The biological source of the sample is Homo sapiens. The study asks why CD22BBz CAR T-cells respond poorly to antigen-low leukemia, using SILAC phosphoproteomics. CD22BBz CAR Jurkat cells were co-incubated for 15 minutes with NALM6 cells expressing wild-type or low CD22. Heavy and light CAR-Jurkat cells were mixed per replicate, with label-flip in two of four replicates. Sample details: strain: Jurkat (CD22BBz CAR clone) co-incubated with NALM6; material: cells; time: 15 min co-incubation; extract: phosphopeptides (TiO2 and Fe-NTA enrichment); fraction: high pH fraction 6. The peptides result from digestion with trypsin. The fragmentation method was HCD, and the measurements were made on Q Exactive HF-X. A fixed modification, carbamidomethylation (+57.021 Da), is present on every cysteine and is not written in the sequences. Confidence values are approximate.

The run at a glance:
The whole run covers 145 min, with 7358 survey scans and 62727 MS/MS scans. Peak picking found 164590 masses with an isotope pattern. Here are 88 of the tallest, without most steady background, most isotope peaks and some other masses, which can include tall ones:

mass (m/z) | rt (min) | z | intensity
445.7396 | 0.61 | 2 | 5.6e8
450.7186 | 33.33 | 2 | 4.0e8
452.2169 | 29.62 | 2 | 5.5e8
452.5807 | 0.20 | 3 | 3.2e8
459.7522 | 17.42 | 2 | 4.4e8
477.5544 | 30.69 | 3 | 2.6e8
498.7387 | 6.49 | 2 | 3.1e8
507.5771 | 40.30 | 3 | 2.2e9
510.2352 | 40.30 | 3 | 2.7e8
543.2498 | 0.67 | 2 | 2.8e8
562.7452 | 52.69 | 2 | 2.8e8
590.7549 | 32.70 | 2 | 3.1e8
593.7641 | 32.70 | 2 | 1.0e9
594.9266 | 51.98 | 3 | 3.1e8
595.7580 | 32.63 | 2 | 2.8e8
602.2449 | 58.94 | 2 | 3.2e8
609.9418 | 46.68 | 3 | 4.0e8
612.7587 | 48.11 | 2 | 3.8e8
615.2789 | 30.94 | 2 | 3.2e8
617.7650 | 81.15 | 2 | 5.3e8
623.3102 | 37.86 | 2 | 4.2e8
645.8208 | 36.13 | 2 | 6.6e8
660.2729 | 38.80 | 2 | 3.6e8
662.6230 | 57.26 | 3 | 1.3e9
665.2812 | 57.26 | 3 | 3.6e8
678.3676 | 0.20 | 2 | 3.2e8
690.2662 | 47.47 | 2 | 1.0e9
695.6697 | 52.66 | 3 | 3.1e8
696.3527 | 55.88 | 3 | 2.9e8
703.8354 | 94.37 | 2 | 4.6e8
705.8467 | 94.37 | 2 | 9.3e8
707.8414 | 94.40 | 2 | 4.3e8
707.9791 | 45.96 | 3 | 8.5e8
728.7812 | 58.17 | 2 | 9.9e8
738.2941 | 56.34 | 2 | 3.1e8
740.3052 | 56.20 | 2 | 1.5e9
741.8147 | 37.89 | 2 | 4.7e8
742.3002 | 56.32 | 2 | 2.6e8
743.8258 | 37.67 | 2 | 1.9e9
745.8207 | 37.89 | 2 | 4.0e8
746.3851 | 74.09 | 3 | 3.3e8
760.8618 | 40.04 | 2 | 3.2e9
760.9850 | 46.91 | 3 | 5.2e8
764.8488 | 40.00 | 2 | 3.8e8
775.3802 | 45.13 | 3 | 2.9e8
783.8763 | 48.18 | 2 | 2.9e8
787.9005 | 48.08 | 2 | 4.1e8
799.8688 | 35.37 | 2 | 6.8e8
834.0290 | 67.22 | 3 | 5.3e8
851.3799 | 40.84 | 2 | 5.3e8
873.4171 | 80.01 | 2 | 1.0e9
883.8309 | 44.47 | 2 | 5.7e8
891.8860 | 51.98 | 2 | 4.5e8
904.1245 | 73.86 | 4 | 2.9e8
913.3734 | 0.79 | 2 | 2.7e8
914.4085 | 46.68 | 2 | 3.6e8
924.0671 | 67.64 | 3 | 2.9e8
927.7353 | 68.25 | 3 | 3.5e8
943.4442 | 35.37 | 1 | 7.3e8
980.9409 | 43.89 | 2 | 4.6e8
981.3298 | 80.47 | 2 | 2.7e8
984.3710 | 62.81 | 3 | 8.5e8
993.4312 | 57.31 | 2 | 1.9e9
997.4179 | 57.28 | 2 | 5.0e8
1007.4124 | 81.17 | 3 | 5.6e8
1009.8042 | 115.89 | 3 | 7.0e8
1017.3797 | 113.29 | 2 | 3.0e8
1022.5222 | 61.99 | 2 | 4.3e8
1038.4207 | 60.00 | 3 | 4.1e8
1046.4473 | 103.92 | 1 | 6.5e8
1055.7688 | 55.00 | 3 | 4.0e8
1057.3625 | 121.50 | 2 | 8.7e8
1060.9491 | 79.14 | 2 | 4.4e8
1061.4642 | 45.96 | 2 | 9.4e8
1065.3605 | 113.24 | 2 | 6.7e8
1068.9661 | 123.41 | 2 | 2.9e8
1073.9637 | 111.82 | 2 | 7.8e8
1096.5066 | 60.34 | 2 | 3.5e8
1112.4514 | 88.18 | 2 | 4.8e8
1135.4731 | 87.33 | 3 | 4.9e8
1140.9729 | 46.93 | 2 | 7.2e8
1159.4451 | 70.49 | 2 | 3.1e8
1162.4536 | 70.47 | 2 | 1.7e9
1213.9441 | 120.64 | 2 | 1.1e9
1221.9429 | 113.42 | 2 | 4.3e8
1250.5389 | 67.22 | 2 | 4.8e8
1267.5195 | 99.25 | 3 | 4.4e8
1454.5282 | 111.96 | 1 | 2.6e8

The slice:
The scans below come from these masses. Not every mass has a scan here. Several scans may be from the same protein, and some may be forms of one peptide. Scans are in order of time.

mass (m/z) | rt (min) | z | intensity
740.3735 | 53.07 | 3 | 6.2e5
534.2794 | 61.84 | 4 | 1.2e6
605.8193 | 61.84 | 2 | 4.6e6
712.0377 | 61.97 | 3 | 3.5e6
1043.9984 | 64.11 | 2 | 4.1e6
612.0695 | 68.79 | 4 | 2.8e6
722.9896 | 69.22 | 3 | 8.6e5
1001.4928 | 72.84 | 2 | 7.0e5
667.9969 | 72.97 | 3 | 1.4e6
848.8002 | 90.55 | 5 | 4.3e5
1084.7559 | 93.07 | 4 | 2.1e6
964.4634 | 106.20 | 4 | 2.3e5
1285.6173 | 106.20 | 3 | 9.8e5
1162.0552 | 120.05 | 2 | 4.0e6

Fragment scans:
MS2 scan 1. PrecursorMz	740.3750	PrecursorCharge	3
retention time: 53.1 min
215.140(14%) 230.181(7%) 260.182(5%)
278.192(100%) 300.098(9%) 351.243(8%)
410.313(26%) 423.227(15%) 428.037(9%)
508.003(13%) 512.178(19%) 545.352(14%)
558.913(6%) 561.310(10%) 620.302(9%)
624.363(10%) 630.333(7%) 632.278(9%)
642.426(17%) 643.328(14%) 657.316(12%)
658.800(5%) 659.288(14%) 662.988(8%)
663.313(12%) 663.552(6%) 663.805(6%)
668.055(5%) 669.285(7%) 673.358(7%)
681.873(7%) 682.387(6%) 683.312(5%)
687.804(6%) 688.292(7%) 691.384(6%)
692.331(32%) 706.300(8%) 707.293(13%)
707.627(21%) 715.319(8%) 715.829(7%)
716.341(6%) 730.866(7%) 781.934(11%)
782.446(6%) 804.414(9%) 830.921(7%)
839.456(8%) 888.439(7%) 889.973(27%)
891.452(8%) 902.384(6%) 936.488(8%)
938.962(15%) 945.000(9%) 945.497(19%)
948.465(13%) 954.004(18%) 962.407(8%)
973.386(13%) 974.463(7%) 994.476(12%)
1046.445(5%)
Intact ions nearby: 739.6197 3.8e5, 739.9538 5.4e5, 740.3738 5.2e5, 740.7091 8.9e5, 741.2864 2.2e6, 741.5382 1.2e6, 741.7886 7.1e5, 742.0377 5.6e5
Assigned peaks:
* 410.313 = y3+ +PR(+6)K(+4)
* 673.358 = y10++
* 730.866 = y11++ +D
* 830.921 = y13++ +SI
* 888.439 = y14++ +D
* 938.962 = y15++ +T
* 215.140 = b2+ +TL
* 624.363 = y10-H3PO4++
* 681.873 = y11-H3PO4++
* 781.934 = y13-H3PO4++
* 839.456 = y14-H3PO4++
* 889.973 = y15-H3PO4++
* 954.004 = y16-H3PO4++
* 994.476 = y16-NH3++
Proposed peptide: TLQTDSIDSFETQR(+6)T(ph)PR(+6)K(+4)
Estimated probability: 60%
Runners-up: TLQTDSIDS(ph)FETQR(+6)TPR(+6)K(+4) (prob. 20%); TLQTDSIDSFET(ph)QR(+6)TPR(+6)K(+4) (prob. 10%)
Same sequence; the site is what is uncertain.
Source protein: Retinoblastoma-associated protein (RB1, P06400)

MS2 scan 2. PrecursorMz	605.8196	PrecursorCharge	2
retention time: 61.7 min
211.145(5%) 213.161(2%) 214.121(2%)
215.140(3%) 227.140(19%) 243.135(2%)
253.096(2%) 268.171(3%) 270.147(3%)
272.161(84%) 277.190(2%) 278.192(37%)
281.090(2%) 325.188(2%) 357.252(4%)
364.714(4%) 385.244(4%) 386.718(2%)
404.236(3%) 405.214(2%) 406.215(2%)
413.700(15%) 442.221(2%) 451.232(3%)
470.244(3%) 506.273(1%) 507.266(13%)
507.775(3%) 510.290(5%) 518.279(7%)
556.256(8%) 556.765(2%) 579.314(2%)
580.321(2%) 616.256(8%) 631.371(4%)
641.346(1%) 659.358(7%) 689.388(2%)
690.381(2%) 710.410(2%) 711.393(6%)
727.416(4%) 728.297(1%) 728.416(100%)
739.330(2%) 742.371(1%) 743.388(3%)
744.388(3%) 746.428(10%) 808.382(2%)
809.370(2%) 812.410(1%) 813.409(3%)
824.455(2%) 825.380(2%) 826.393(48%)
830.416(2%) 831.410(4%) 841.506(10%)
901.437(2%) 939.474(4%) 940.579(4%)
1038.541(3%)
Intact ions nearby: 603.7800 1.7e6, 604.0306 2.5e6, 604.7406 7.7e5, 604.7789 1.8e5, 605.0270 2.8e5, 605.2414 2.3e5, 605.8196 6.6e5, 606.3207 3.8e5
Assigned peaks:
* 278.192 = y2+ +PR(+6)
* 616.256 = y5+ +NGS(ph)
* 826.393 = y7+ +PI
* 413.700 = y7++
* 939.474 = y8+ +I
* 470.244 = y8++
* 1038.541 = y9+ +V
* 272.161 = b3+ +TAV
* 385.244 = b4+ +I
* 404.236 = y4-H3PO4+
* 518.279 = y5-H3PO4+
* 728.416 = y7-H3PO4+
* 808.382 = y7-H2O+
* 809.370 = y7-NH3+
* 364.714 = y7-H3PO4++
* 841.506 = y8-H3PO4+
* 357.252 = a4+
* 211.145 = IP internal
* 213.161 = VI internal
* 325.188 = PIN internal
Proposed peptide: TAVIPINGS(ph)PR(+6)
Estimated probability: 99%
Source protein: Retinoblastoma-associated protein (RB1, P06400)

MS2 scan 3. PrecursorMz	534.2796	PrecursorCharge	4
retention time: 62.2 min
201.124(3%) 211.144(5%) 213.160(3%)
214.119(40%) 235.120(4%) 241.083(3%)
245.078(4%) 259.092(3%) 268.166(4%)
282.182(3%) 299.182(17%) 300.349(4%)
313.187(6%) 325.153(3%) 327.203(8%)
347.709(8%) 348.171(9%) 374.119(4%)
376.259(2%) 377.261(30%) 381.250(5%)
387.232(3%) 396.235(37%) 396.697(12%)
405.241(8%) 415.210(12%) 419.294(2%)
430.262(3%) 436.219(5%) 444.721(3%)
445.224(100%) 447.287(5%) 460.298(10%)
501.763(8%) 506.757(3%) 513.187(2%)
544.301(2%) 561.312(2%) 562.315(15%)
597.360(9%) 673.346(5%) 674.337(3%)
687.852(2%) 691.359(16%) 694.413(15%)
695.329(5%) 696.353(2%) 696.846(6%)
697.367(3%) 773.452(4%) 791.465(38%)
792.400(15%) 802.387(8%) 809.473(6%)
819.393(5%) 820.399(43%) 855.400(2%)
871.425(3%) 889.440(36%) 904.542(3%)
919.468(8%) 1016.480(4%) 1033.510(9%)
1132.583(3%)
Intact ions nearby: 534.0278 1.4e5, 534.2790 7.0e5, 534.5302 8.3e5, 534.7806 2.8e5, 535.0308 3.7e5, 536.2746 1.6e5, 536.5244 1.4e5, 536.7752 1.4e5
Assigned peaks:
* 377.261 = y3+ +PVR(+6)
* 695.329 = y5+ +HT(ph)
* 348.171 = y5++
* 396.697 = y6++ +P
* 889.440 = y7+ +P
* 445.224 = y7++
* 501.763 = y8++ +I
* 447.287 = b4+
* 562.315 = b5+ +D
* 691.359 = b6+ +E
* 820.399 = b7+ +E
* 919.468 = b8+ +V
* 1033.510 = b9+ +N
* 1132.583 = b10+ +V
* 460.298 = y4-H3PO4+
* 597.360 = y5-H3PO4+
* 299.182 = y5-H3PO4++
* 694.413 = y6-H3PO4+
* 347.709 = y6-H3PO4++
* 791.465 = y7-H3PO4+
* 871.425 = y7-H2O+
* 396.235 = y7-H3PO4++
* 436.219 = y7-H2O++
* 904.542 = y8-H3PO4+
* 430.262 = b4-NH3+
* 544.301 = b5-H2O+
* 673.346 = b6-H2O+
* 674.337 = b6-NH3+
* 802.387 = b7-H2O+
* 1016.480 = b9-NH3+
* 419.294 = a4+
* 792.400 = a7+
* 211.144 = IP internal
* 213.160 = VI internal
* 214.119 = VN internal
* 235.120 = PH internal
* 241.083 = EE-H2O internal
* 245.078 = DE internal
* 259.092 = EE internal
* 313.187 = VNV internal
* 327.203 = NVI internal
* 374.119 = DEE internal
* 513.187 = PPHT(ph) internal
Proposed peptide: K(+4)SNLDEEVNVIPPHT(ph)PVR(+6)
Estimated probability: 99%
Source protein: Retinoblastoma-associated protein (RB1, P06400)

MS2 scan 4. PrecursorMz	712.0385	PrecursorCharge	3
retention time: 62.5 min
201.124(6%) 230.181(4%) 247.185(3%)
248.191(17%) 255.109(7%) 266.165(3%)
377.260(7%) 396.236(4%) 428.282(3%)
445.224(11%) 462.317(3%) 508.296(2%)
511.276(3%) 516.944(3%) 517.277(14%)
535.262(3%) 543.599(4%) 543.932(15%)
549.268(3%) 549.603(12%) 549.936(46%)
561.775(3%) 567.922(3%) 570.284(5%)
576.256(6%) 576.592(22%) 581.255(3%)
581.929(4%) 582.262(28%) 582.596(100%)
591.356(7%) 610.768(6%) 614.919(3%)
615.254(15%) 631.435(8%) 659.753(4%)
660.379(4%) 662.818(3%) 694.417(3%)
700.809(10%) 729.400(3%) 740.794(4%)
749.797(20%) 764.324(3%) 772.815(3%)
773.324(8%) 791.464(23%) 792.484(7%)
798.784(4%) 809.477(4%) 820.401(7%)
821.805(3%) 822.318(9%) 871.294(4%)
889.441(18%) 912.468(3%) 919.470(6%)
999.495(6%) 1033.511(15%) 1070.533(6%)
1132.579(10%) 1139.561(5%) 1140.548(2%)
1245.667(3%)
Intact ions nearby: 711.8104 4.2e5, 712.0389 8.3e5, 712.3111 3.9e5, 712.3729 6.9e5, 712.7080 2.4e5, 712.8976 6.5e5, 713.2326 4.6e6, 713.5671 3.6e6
Same neutral mass as scan 3, at another charge and at about the same time. Recurring here: scan 3's b7+, b8+, b9+, b10+, y3+, y7+ and y7++.
Assigned peaks:
* 377.260 = y3+ +PVR(+6)
* 889.441 = y7+
* 445.224 = y7++
* 820.401 = b7+
* 919.470 = b8+ +V
* 1033.511 = b9+ +N
* 1132.579 = b10+ +V
* 1245.667 = b11+ +I
* 694.417 = y6-H3PO4+
* 791.464 = y7-H3PO4+
* 396.236 = y7-H3PO4++
Proposed peptide: K(+4)SNLDEEVNVIPPHT(ph)PVR(+6)
Estimated probability: 90%
Source protein: Retinoblastoma-associated protein (RB1, P06400)

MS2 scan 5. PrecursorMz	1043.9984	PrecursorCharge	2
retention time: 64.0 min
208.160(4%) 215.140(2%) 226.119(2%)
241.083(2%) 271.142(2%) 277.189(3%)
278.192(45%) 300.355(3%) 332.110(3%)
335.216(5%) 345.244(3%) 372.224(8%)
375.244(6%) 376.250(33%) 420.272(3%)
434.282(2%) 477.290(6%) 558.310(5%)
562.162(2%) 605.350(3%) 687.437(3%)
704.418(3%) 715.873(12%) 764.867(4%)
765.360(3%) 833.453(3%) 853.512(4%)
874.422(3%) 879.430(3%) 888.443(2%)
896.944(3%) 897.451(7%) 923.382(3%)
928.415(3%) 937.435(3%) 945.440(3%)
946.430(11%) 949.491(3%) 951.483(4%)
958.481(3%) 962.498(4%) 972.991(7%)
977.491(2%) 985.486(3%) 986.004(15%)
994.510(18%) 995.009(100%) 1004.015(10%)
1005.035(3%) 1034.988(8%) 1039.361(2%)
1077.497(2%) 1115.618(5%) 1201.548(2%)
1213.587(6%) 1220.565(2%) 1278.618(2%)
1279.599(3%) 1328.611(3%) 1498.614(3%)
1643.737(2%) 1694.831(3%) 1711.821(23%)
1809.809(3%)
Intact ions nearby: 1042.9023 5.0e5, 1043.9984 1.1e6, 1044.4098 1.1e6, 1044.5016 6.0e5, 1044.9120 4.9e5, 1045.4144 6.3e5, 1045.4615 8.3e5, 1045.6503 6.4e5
Assigned peaks:
* 278.192 = y2+ +PR(+6)
* 1213.587 = y9+
* 1328.611 = y10+ +D
* 764.867 = y12++ +SI
* 215.140 = b2+ +TL
* 874.422 = b8+
* 1809.809 = b15+
* 1115.618 = y9-H3PO4+
* 558.310 = y9-H3PO4++
* 715.873 = y12-H3PO4++
* 928.415 = y15-NH3++
* 1711.821 = b15-H3PO4+
* 995.009 = prec-H3PO4++
* 1034.988 = prec-H2O++
Proposed peptide: TLQTDSIDSFETQR(+6)T(ph)PR(+6)
Estimated probability: 55%
Runners-up: TLQTDSIDSFET(ph)QR(+6)TPR(+6) (prob. 10%); TLQTDSIDS(ph)FETQR(+6)TPR(+6) (prob. 5%)
Same sequence; the site is what is uncertain.
Source protein: Retinoblastoma-associated protein (RB1, P06400), if the peptide is right

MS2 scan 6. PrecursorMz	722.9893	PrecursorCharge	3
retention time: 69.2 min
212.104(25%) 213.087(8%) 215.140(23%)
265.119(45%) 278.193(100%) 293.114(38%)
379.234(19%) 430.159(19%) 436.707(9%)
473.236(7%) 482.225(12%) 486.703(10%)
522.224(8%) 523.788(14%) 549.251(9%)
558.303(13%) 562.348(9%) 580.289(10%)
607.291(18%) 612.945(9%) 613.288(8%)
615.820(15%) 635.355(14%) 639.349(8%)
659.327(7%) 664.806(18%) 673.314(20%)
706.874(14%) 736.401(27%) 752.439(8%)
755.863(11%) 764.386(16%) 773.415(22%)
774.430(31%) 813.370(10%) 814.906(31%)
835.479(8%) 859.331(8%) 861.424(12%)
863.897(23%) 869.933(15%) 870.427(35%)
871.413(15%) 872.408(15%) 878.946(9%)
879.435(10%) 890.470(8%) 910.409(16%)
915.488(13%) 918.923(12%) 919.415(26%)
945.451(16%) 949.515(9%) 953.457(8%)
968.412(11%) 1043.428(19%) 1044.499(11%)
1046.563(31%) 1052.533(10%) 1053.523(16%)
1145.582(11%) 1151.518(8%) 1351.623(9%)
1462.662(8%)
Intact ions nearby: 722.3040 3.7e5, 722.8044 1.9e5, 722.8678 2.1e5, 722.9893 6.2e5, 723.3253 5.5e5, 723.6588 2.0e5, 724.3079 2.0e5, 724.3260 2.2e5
Assigned peaks:
* 278.193 = y2+ +PR(+6)
* 379.234 = y3+ +T
* 1046.563 = y8+
* 523.788 = y8++
* 607.291 = y9++ +S(ph)
* 664.806 = y10++ +D
* 215.140 = b2+ +TL
* 558.303 = y9-H3PO4++
* 615.820 = y10-H3PO4++
* 755.863 = y12-H3PO4++
* 813.370 = y13-H3PO4++
* 863.897 = y14-H3PO4++
* 968.412 = y15-NH3++
Proposed peptide: TLQTDS(ph)IDS(ph)FETQR(+6)TPR(+6)
Estimated probability: 65%
Runners-up: TLQTDS(ph)IDSFETQR(+6)T(ph)PR(+6) (prob. 20%)
Same sequence; the site is what is uncertain.
Source protein: Retinoblastoma-associated protein (RB1, P06400)

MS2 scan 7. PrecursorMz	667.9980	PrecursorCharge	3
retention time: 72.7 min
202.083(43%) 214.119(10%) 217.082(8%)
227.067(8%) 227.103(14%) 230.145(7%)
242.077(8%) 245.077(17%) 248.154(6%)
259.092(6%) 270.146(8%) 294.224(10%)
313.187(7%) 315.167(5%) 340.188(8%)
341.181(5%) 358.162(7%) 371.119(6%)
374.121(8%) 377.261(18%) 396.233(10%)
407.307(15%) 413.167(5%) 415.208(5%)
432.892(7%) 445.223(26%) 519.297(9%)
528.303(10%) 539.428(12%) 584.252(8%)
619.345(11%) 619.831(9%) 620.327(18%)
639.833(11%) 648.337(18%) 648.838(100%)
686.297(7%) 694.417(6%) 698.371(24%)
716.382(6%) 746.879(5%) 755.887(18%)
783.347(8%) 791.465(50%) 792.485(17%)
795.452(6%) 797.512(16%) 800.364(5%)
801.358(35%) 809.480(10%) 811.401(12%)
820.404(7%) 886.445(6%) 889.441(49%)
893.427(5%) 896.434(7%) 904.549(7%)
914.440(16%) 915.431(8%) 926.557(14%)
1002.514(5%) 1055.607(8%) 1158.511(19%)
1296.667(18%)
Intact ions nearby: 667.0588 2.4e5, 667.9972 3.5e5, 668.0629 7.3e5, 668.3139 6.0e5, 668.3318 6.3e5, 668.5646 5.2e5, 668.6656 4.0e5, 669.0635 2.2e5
Compared with scan 3, this peptide measures about 132.12 Da lighter. Shared peaks include scan 3's y3+, y7+ and y7++. Shifted by that mass: scan 3's b4+ to 315.167 (b3+ here).
Assigned peaks:
* 377.261 = y3+ +PVR(+6)
* 889.441 = y7+
* 445.223 = y7++
* 202.083 = b2+ +SN
* 315.167 = b3+ +L
* 694.417 = y6-H3PO4+
* 791.465 = y7-H3PO4+
* 396.233 = y7-H3PO4++
* 904.549 = y8-H3PO4+
* 413.167 = b4-NH3+
* 313.187 = VNV internal
* 358.162 = LDE internal
* 374.121 = DEE internal
Proposed peptide: SNLDEEVNVIPPHT(ph)PVR(+6)
Estimated probability: 90%
Source protein: Retinoblastoma-associated protein (RB1, P06400)

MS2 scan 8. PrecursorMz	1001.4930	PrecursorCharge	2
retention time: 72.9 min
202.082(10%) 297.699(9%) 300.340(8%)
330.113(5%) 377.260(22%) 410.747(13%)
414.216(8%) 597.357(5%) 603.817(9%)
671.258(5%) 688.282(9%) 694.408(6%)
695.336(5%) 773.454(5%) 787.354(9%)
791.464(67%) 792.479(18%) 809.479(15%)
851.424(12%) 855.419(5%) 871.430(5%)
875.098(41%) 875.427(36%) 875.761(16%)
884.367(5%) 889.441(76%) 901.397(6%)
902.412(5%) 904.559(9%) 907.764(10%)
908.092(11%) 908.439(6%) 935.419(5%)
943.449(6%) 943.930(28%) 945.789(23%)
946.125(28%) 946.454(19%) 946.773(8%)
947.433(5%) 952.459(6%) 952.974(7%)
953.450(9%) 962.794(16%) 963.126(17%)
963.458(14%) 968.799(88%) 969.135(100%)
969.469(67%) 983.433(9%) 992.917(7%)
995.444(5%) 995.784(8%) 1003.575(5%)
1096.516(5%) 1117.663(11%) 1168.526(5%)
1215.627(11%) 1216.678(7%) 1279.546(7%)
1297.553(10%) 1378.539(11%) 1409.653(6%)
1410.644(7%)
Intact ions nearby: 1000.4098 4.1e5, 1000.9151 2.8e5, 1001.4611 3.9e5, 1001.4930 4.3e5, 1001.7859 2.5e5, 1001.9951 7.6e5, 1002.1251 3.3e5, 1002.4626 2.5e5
The same neutral mass as scan 7, at another charge and at about the same time. The peaks in common include that scan's b2+, y3+ and y7+.
Assigned peaks:
* 377.260 = y3+ +PVR(+6)
* 695.336 = y5+ +HT(ph)
* 889.441 = y7+ +PP
* 1215.627 = y10+ +NVI
* 202.082 = b2+ +SN
* 688.282 = b6+
* 787.354 = b7+ +V
* 901.397 = b8+ +N
* 597.357 = y5-H3PO4+
* 694.408 = y6-H3PO4+
* 791.464 = y7-H3PO4+
* 871.430 = y7-H2O+
* 904.559 = y8-H3PO4+
* 1117.663 = y10-H3PO4+
* 671.258 = b6-NH3+
* 884.367 = b8-NH3+
* 983.433 = b9-NH3+
* 1096.516 = b10-NH3+
* 902.412 = b16-H2O++
Proposed peptide: SNLDEEVNVIPPHT(ph)PVR(+6)
Estimated probability: 99%
Source protein: Retinoblastoma-associated protein (RB1, P06400)

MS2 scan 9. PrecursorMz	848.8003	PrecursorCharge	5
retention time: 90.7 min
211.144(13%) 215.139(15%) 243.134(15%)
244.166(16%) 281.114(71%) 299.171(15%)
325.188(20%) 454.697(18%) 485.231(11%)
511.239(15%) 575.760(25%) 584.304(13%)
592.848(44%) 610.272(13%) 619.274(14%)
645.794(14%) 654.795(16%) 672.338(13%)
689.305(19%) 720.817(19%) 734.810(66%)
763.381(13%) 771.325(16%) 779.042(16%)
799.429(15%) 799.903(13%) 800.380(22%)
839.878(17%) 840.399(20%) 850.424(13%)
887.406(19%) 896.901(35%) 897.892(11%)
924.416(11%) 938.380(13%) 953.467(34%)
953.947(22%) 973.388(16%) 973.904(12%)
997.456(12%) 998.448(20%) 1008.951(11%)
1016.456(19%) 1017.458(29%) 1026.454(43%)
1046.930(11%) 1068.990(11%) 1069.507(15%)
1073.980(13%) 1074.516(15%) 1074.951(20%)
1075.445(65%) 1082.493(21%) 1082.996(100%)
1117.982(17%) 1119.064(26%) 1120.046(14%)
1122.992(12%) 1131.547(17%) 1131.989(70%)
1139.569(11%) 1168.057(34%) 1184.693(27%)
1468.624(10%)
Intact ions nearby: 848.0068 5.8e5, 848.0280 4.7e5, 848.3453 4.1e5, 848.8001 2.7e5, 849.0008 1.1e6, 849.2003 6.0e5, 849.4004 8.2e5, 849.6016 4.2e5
Assigned peaks:
* 244.166 = y2+ +PK
* 763.381 = y6+
* 850.424 = y7+ +S
* 1168.057 = y20++
* 779.042 = y20+++
* 771.325 = b7+
* 454.697 = b8++ +H
* 511.239 = b9++ +L
* 575.760 = b10++ +E
* 619.274 = b11++ +S
* 654.795 = b12++ +A
* 1468.624 = b13+ +C
* 734.810 = b13++
* 839.878 = b15++ +PL
* 896.901 = b16++ +N
* 1119.064 = y20-H3PO4++
* 610.272 = b11-H2O++
* 645.794 = b12-H2O++
* 325.188 = PLN internal
Proposed peptide: DREGPTDHLESACPLNLPLQNNHTAADM(ox)YLSPVRS(ph)PK
Estimated probability: 85%
Source protein: Retinoblastoma-associated protein (RB1, P06400)

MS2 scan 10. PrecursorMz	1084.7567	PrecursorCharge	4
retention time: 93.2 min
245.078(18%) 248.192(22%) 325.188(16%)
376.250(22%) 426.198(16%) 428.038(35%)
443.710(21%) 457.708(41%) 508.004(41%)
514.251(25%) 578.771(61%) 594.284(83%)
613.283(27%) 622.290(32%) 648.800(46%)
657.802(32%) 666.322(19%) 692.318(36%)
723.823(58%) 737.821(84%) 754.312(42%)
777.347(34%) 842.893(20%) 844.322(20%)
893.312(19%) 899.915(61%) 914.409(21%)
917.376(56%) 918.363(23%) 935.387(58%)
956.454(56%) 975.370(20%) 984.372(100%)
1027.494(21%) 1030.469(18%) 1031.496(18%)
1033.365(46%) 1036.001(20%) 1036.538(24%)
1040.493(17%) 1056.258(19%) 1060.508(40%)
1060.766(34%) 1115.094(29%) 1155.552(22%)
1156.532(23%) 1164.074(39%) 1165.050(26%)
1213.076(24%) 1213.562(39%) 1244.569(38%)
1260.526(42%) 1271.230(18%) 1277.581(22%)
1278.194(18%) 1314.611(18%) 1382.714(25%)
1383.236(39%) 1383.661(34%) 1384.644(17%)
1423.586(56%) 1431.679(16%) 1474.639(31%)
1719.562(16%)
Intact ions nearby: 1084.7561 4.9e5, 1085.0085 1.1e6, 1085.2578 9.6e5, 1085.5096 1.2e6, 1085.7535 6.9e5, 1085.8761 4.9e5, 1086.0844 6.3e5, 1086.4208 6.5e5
Assigned peaks:
* 248.192 = y2+ +PK(+4)
* 1431.679 = y24++
* 777.347 = b7+
* 914.409 = b8+ +H
* 457.708 = b8++
* 1027.494 = b9+ +L
* 514.251 = b9++
* 1156.532 = b10+ +E
* 578.771 = b10++
* 622.290 = b11++ +S
* 1314.611 = b12+ +A
* 657.802 = b12++
* 1474.639 = b13+ +C
* 737.821 = b13++
* 842.893 = b15++ +PL
* 899.915 = b16++ +N
* 956.454 = b17++ +L
* 1164.074 = y20-H3PO4++
* 1382.714 = y24-H3PO4++
* 613.283 = b11-H2O++
* 648.800 = b12-H2O++
* 325.188 = PLN internal
Proposed peptide: DR(+6)EGPTDHLESACPLNLPLQNNHTAADM(ox)YLS(ph)PVR(+6)S(ph)PK(+4)
Estimated probability: 65%
Runners-up: DR(+6)EGPTDHLESACPLNLPLQNNHTAADM(ox)Y(ph)LSPVR(+6)S(ph)PK(+4) (prob. 5%); DR(+6)EGPTDHLESACPLNLPLQNNHT(ph)AADM(ox)YLSPVR(+6)S(ph)PK(+4) (prob. 5%); DR(+6)EGPTDHLESACPLNLPLQNNHT(ph)AADM(ox)YLS(ph)PVR(+6)SPK(+4) (prob. 5%)
Same sequence; the site is what is uncertain.
Source protein: Retinoblastoma-associated protein (RB1, P06400)

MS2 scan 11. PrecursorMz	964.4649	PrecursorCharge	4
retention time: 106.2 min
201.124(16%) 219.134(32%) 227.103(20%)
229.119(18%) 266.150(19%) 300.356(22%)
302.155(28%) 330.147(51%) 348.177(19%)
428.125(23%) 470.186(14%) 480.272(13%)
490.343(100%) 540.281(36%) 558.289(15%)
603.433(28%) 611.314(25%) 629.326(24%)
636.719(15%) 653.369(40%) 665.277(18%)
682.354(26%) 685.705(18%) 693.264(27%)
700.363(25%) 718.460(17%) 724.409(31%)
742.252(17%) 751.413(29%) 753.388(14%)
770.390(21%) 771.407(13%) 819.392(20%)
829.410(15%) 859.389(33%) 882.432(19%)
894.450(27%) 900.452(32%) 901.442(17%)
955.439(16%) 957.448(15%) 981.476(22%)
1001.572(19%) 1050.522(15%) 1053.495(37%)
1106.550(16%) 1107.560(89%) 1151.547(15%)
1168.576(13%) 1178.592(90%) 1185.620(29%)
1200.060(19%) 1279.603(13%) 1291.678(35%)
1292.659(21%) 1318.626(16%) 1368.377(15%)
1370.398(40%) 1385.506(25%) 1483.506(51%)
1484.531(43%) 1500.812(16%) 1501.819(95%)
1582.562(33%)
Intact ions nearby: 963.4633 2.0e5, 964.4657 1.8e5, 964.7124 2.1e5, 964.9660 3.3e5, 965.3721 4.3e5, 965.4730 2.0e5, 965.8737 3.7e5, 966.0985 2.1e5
Assigned peaks:
* 490.343 = y4+
* 603.433 = y5+ +L
* 718.460 = y6+ +D
* 1001.572 = y9+ +GPE
* 1168.576 = y10+ +S(ph)
* 819.392 = y14++
* 1200.060 = y21++
* 558.289 = b7+
* 629.326 = b8+ +A
* 700.363 = b9+ +A
* 771.407 = b10+ +A
* 900.452 = b11+ +E
* 1151.547 = y10-NH3+
* 1185.620 = y11-H3PO4+
* 770.390 = y14-H3PO4++
* 540.281 = b7-H2O+
* 611.314 = b8-H2O+
* 682.354 = b9-H2O+
* 753.388 = b10-H2O+
* 882.432 = b11-H2O+
* 266.150 = PPA internal
* 665.277 = PPPEED internal
Proposed peptide: TAATAAAAAAEPPAPPPPPPPEEDPEQDS(ph)GPEDLPLVR(+6)
Estimated probability: 90%
Source protein: Retinoblastoma-associated protein (RB1, P06400)

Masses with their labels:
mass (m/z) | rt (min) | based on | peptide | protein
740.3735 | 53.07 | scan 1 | TLQTDSIDSFETQR(+6)T(ph)PR(+6)K(+4) (site uncertain) | RB1
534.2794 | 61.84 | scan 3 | K(+4)SNLDEEVNVIPPHT(ph)PVR(+6) | RB1
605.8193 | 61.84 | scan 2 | TAVIPINGS(ph)PR(+6) | RB1
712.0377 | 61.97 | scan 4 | K(+4)SNLDEEVNVIPPHT(ph)PVR(+6) | RB1
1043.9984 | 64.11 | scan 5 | TLQTDSIDSFETQR(+6)T(ph)PR(+6) (uncertain) | RB1, if the peptide is right
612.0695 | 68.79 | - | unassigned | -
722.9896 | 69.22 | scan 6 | TLQTDS(ph)IDS(ph)FETQR(+6)TPR(+6) (site uncertain) | RB1
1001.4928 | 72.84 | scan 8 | SNLDEEVNVIPPHT(ph)PVR(+6) | RB1
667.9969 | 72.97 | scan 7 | SNLDEEVNVIPPHT(ph)PVR(+6) | RB1
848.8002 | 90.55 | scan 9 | DREGPTDHLESACPLNLPLQNNHTAADM(ox)YLSPVRS(ph)PK | RB1
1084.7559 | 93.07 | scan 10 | DR(+6)EGPTDHLESACPLNLPLQNNHTAADM(ox)YLS(ph)PVR(+6)S(ph)PK(+4) (site uncertain) | RB1
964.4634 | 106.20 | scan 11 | TAATAAAAAAEPPAPPPPPPPEEDPEQDS(ph)GPEDLPLVR(+6) | RB1
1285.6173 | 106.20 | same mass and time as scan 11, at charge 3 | TAATAAAAAAEPPAPPPPPPPEEDPEQDS(ph)GPEDLPLVR(+6) | RB1
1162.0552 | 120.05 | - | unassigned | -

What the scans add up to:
- Scans 1, 2, 3, 4, 6, 7, 8, 9, 10 and 11: 7 peptides of Retinoblastoma-associated protein (RB1, P06400). These scans cover residues 9-46, 241-251, 342-376 and 578-614 of its 928 residues. Scan 5 may belong here too.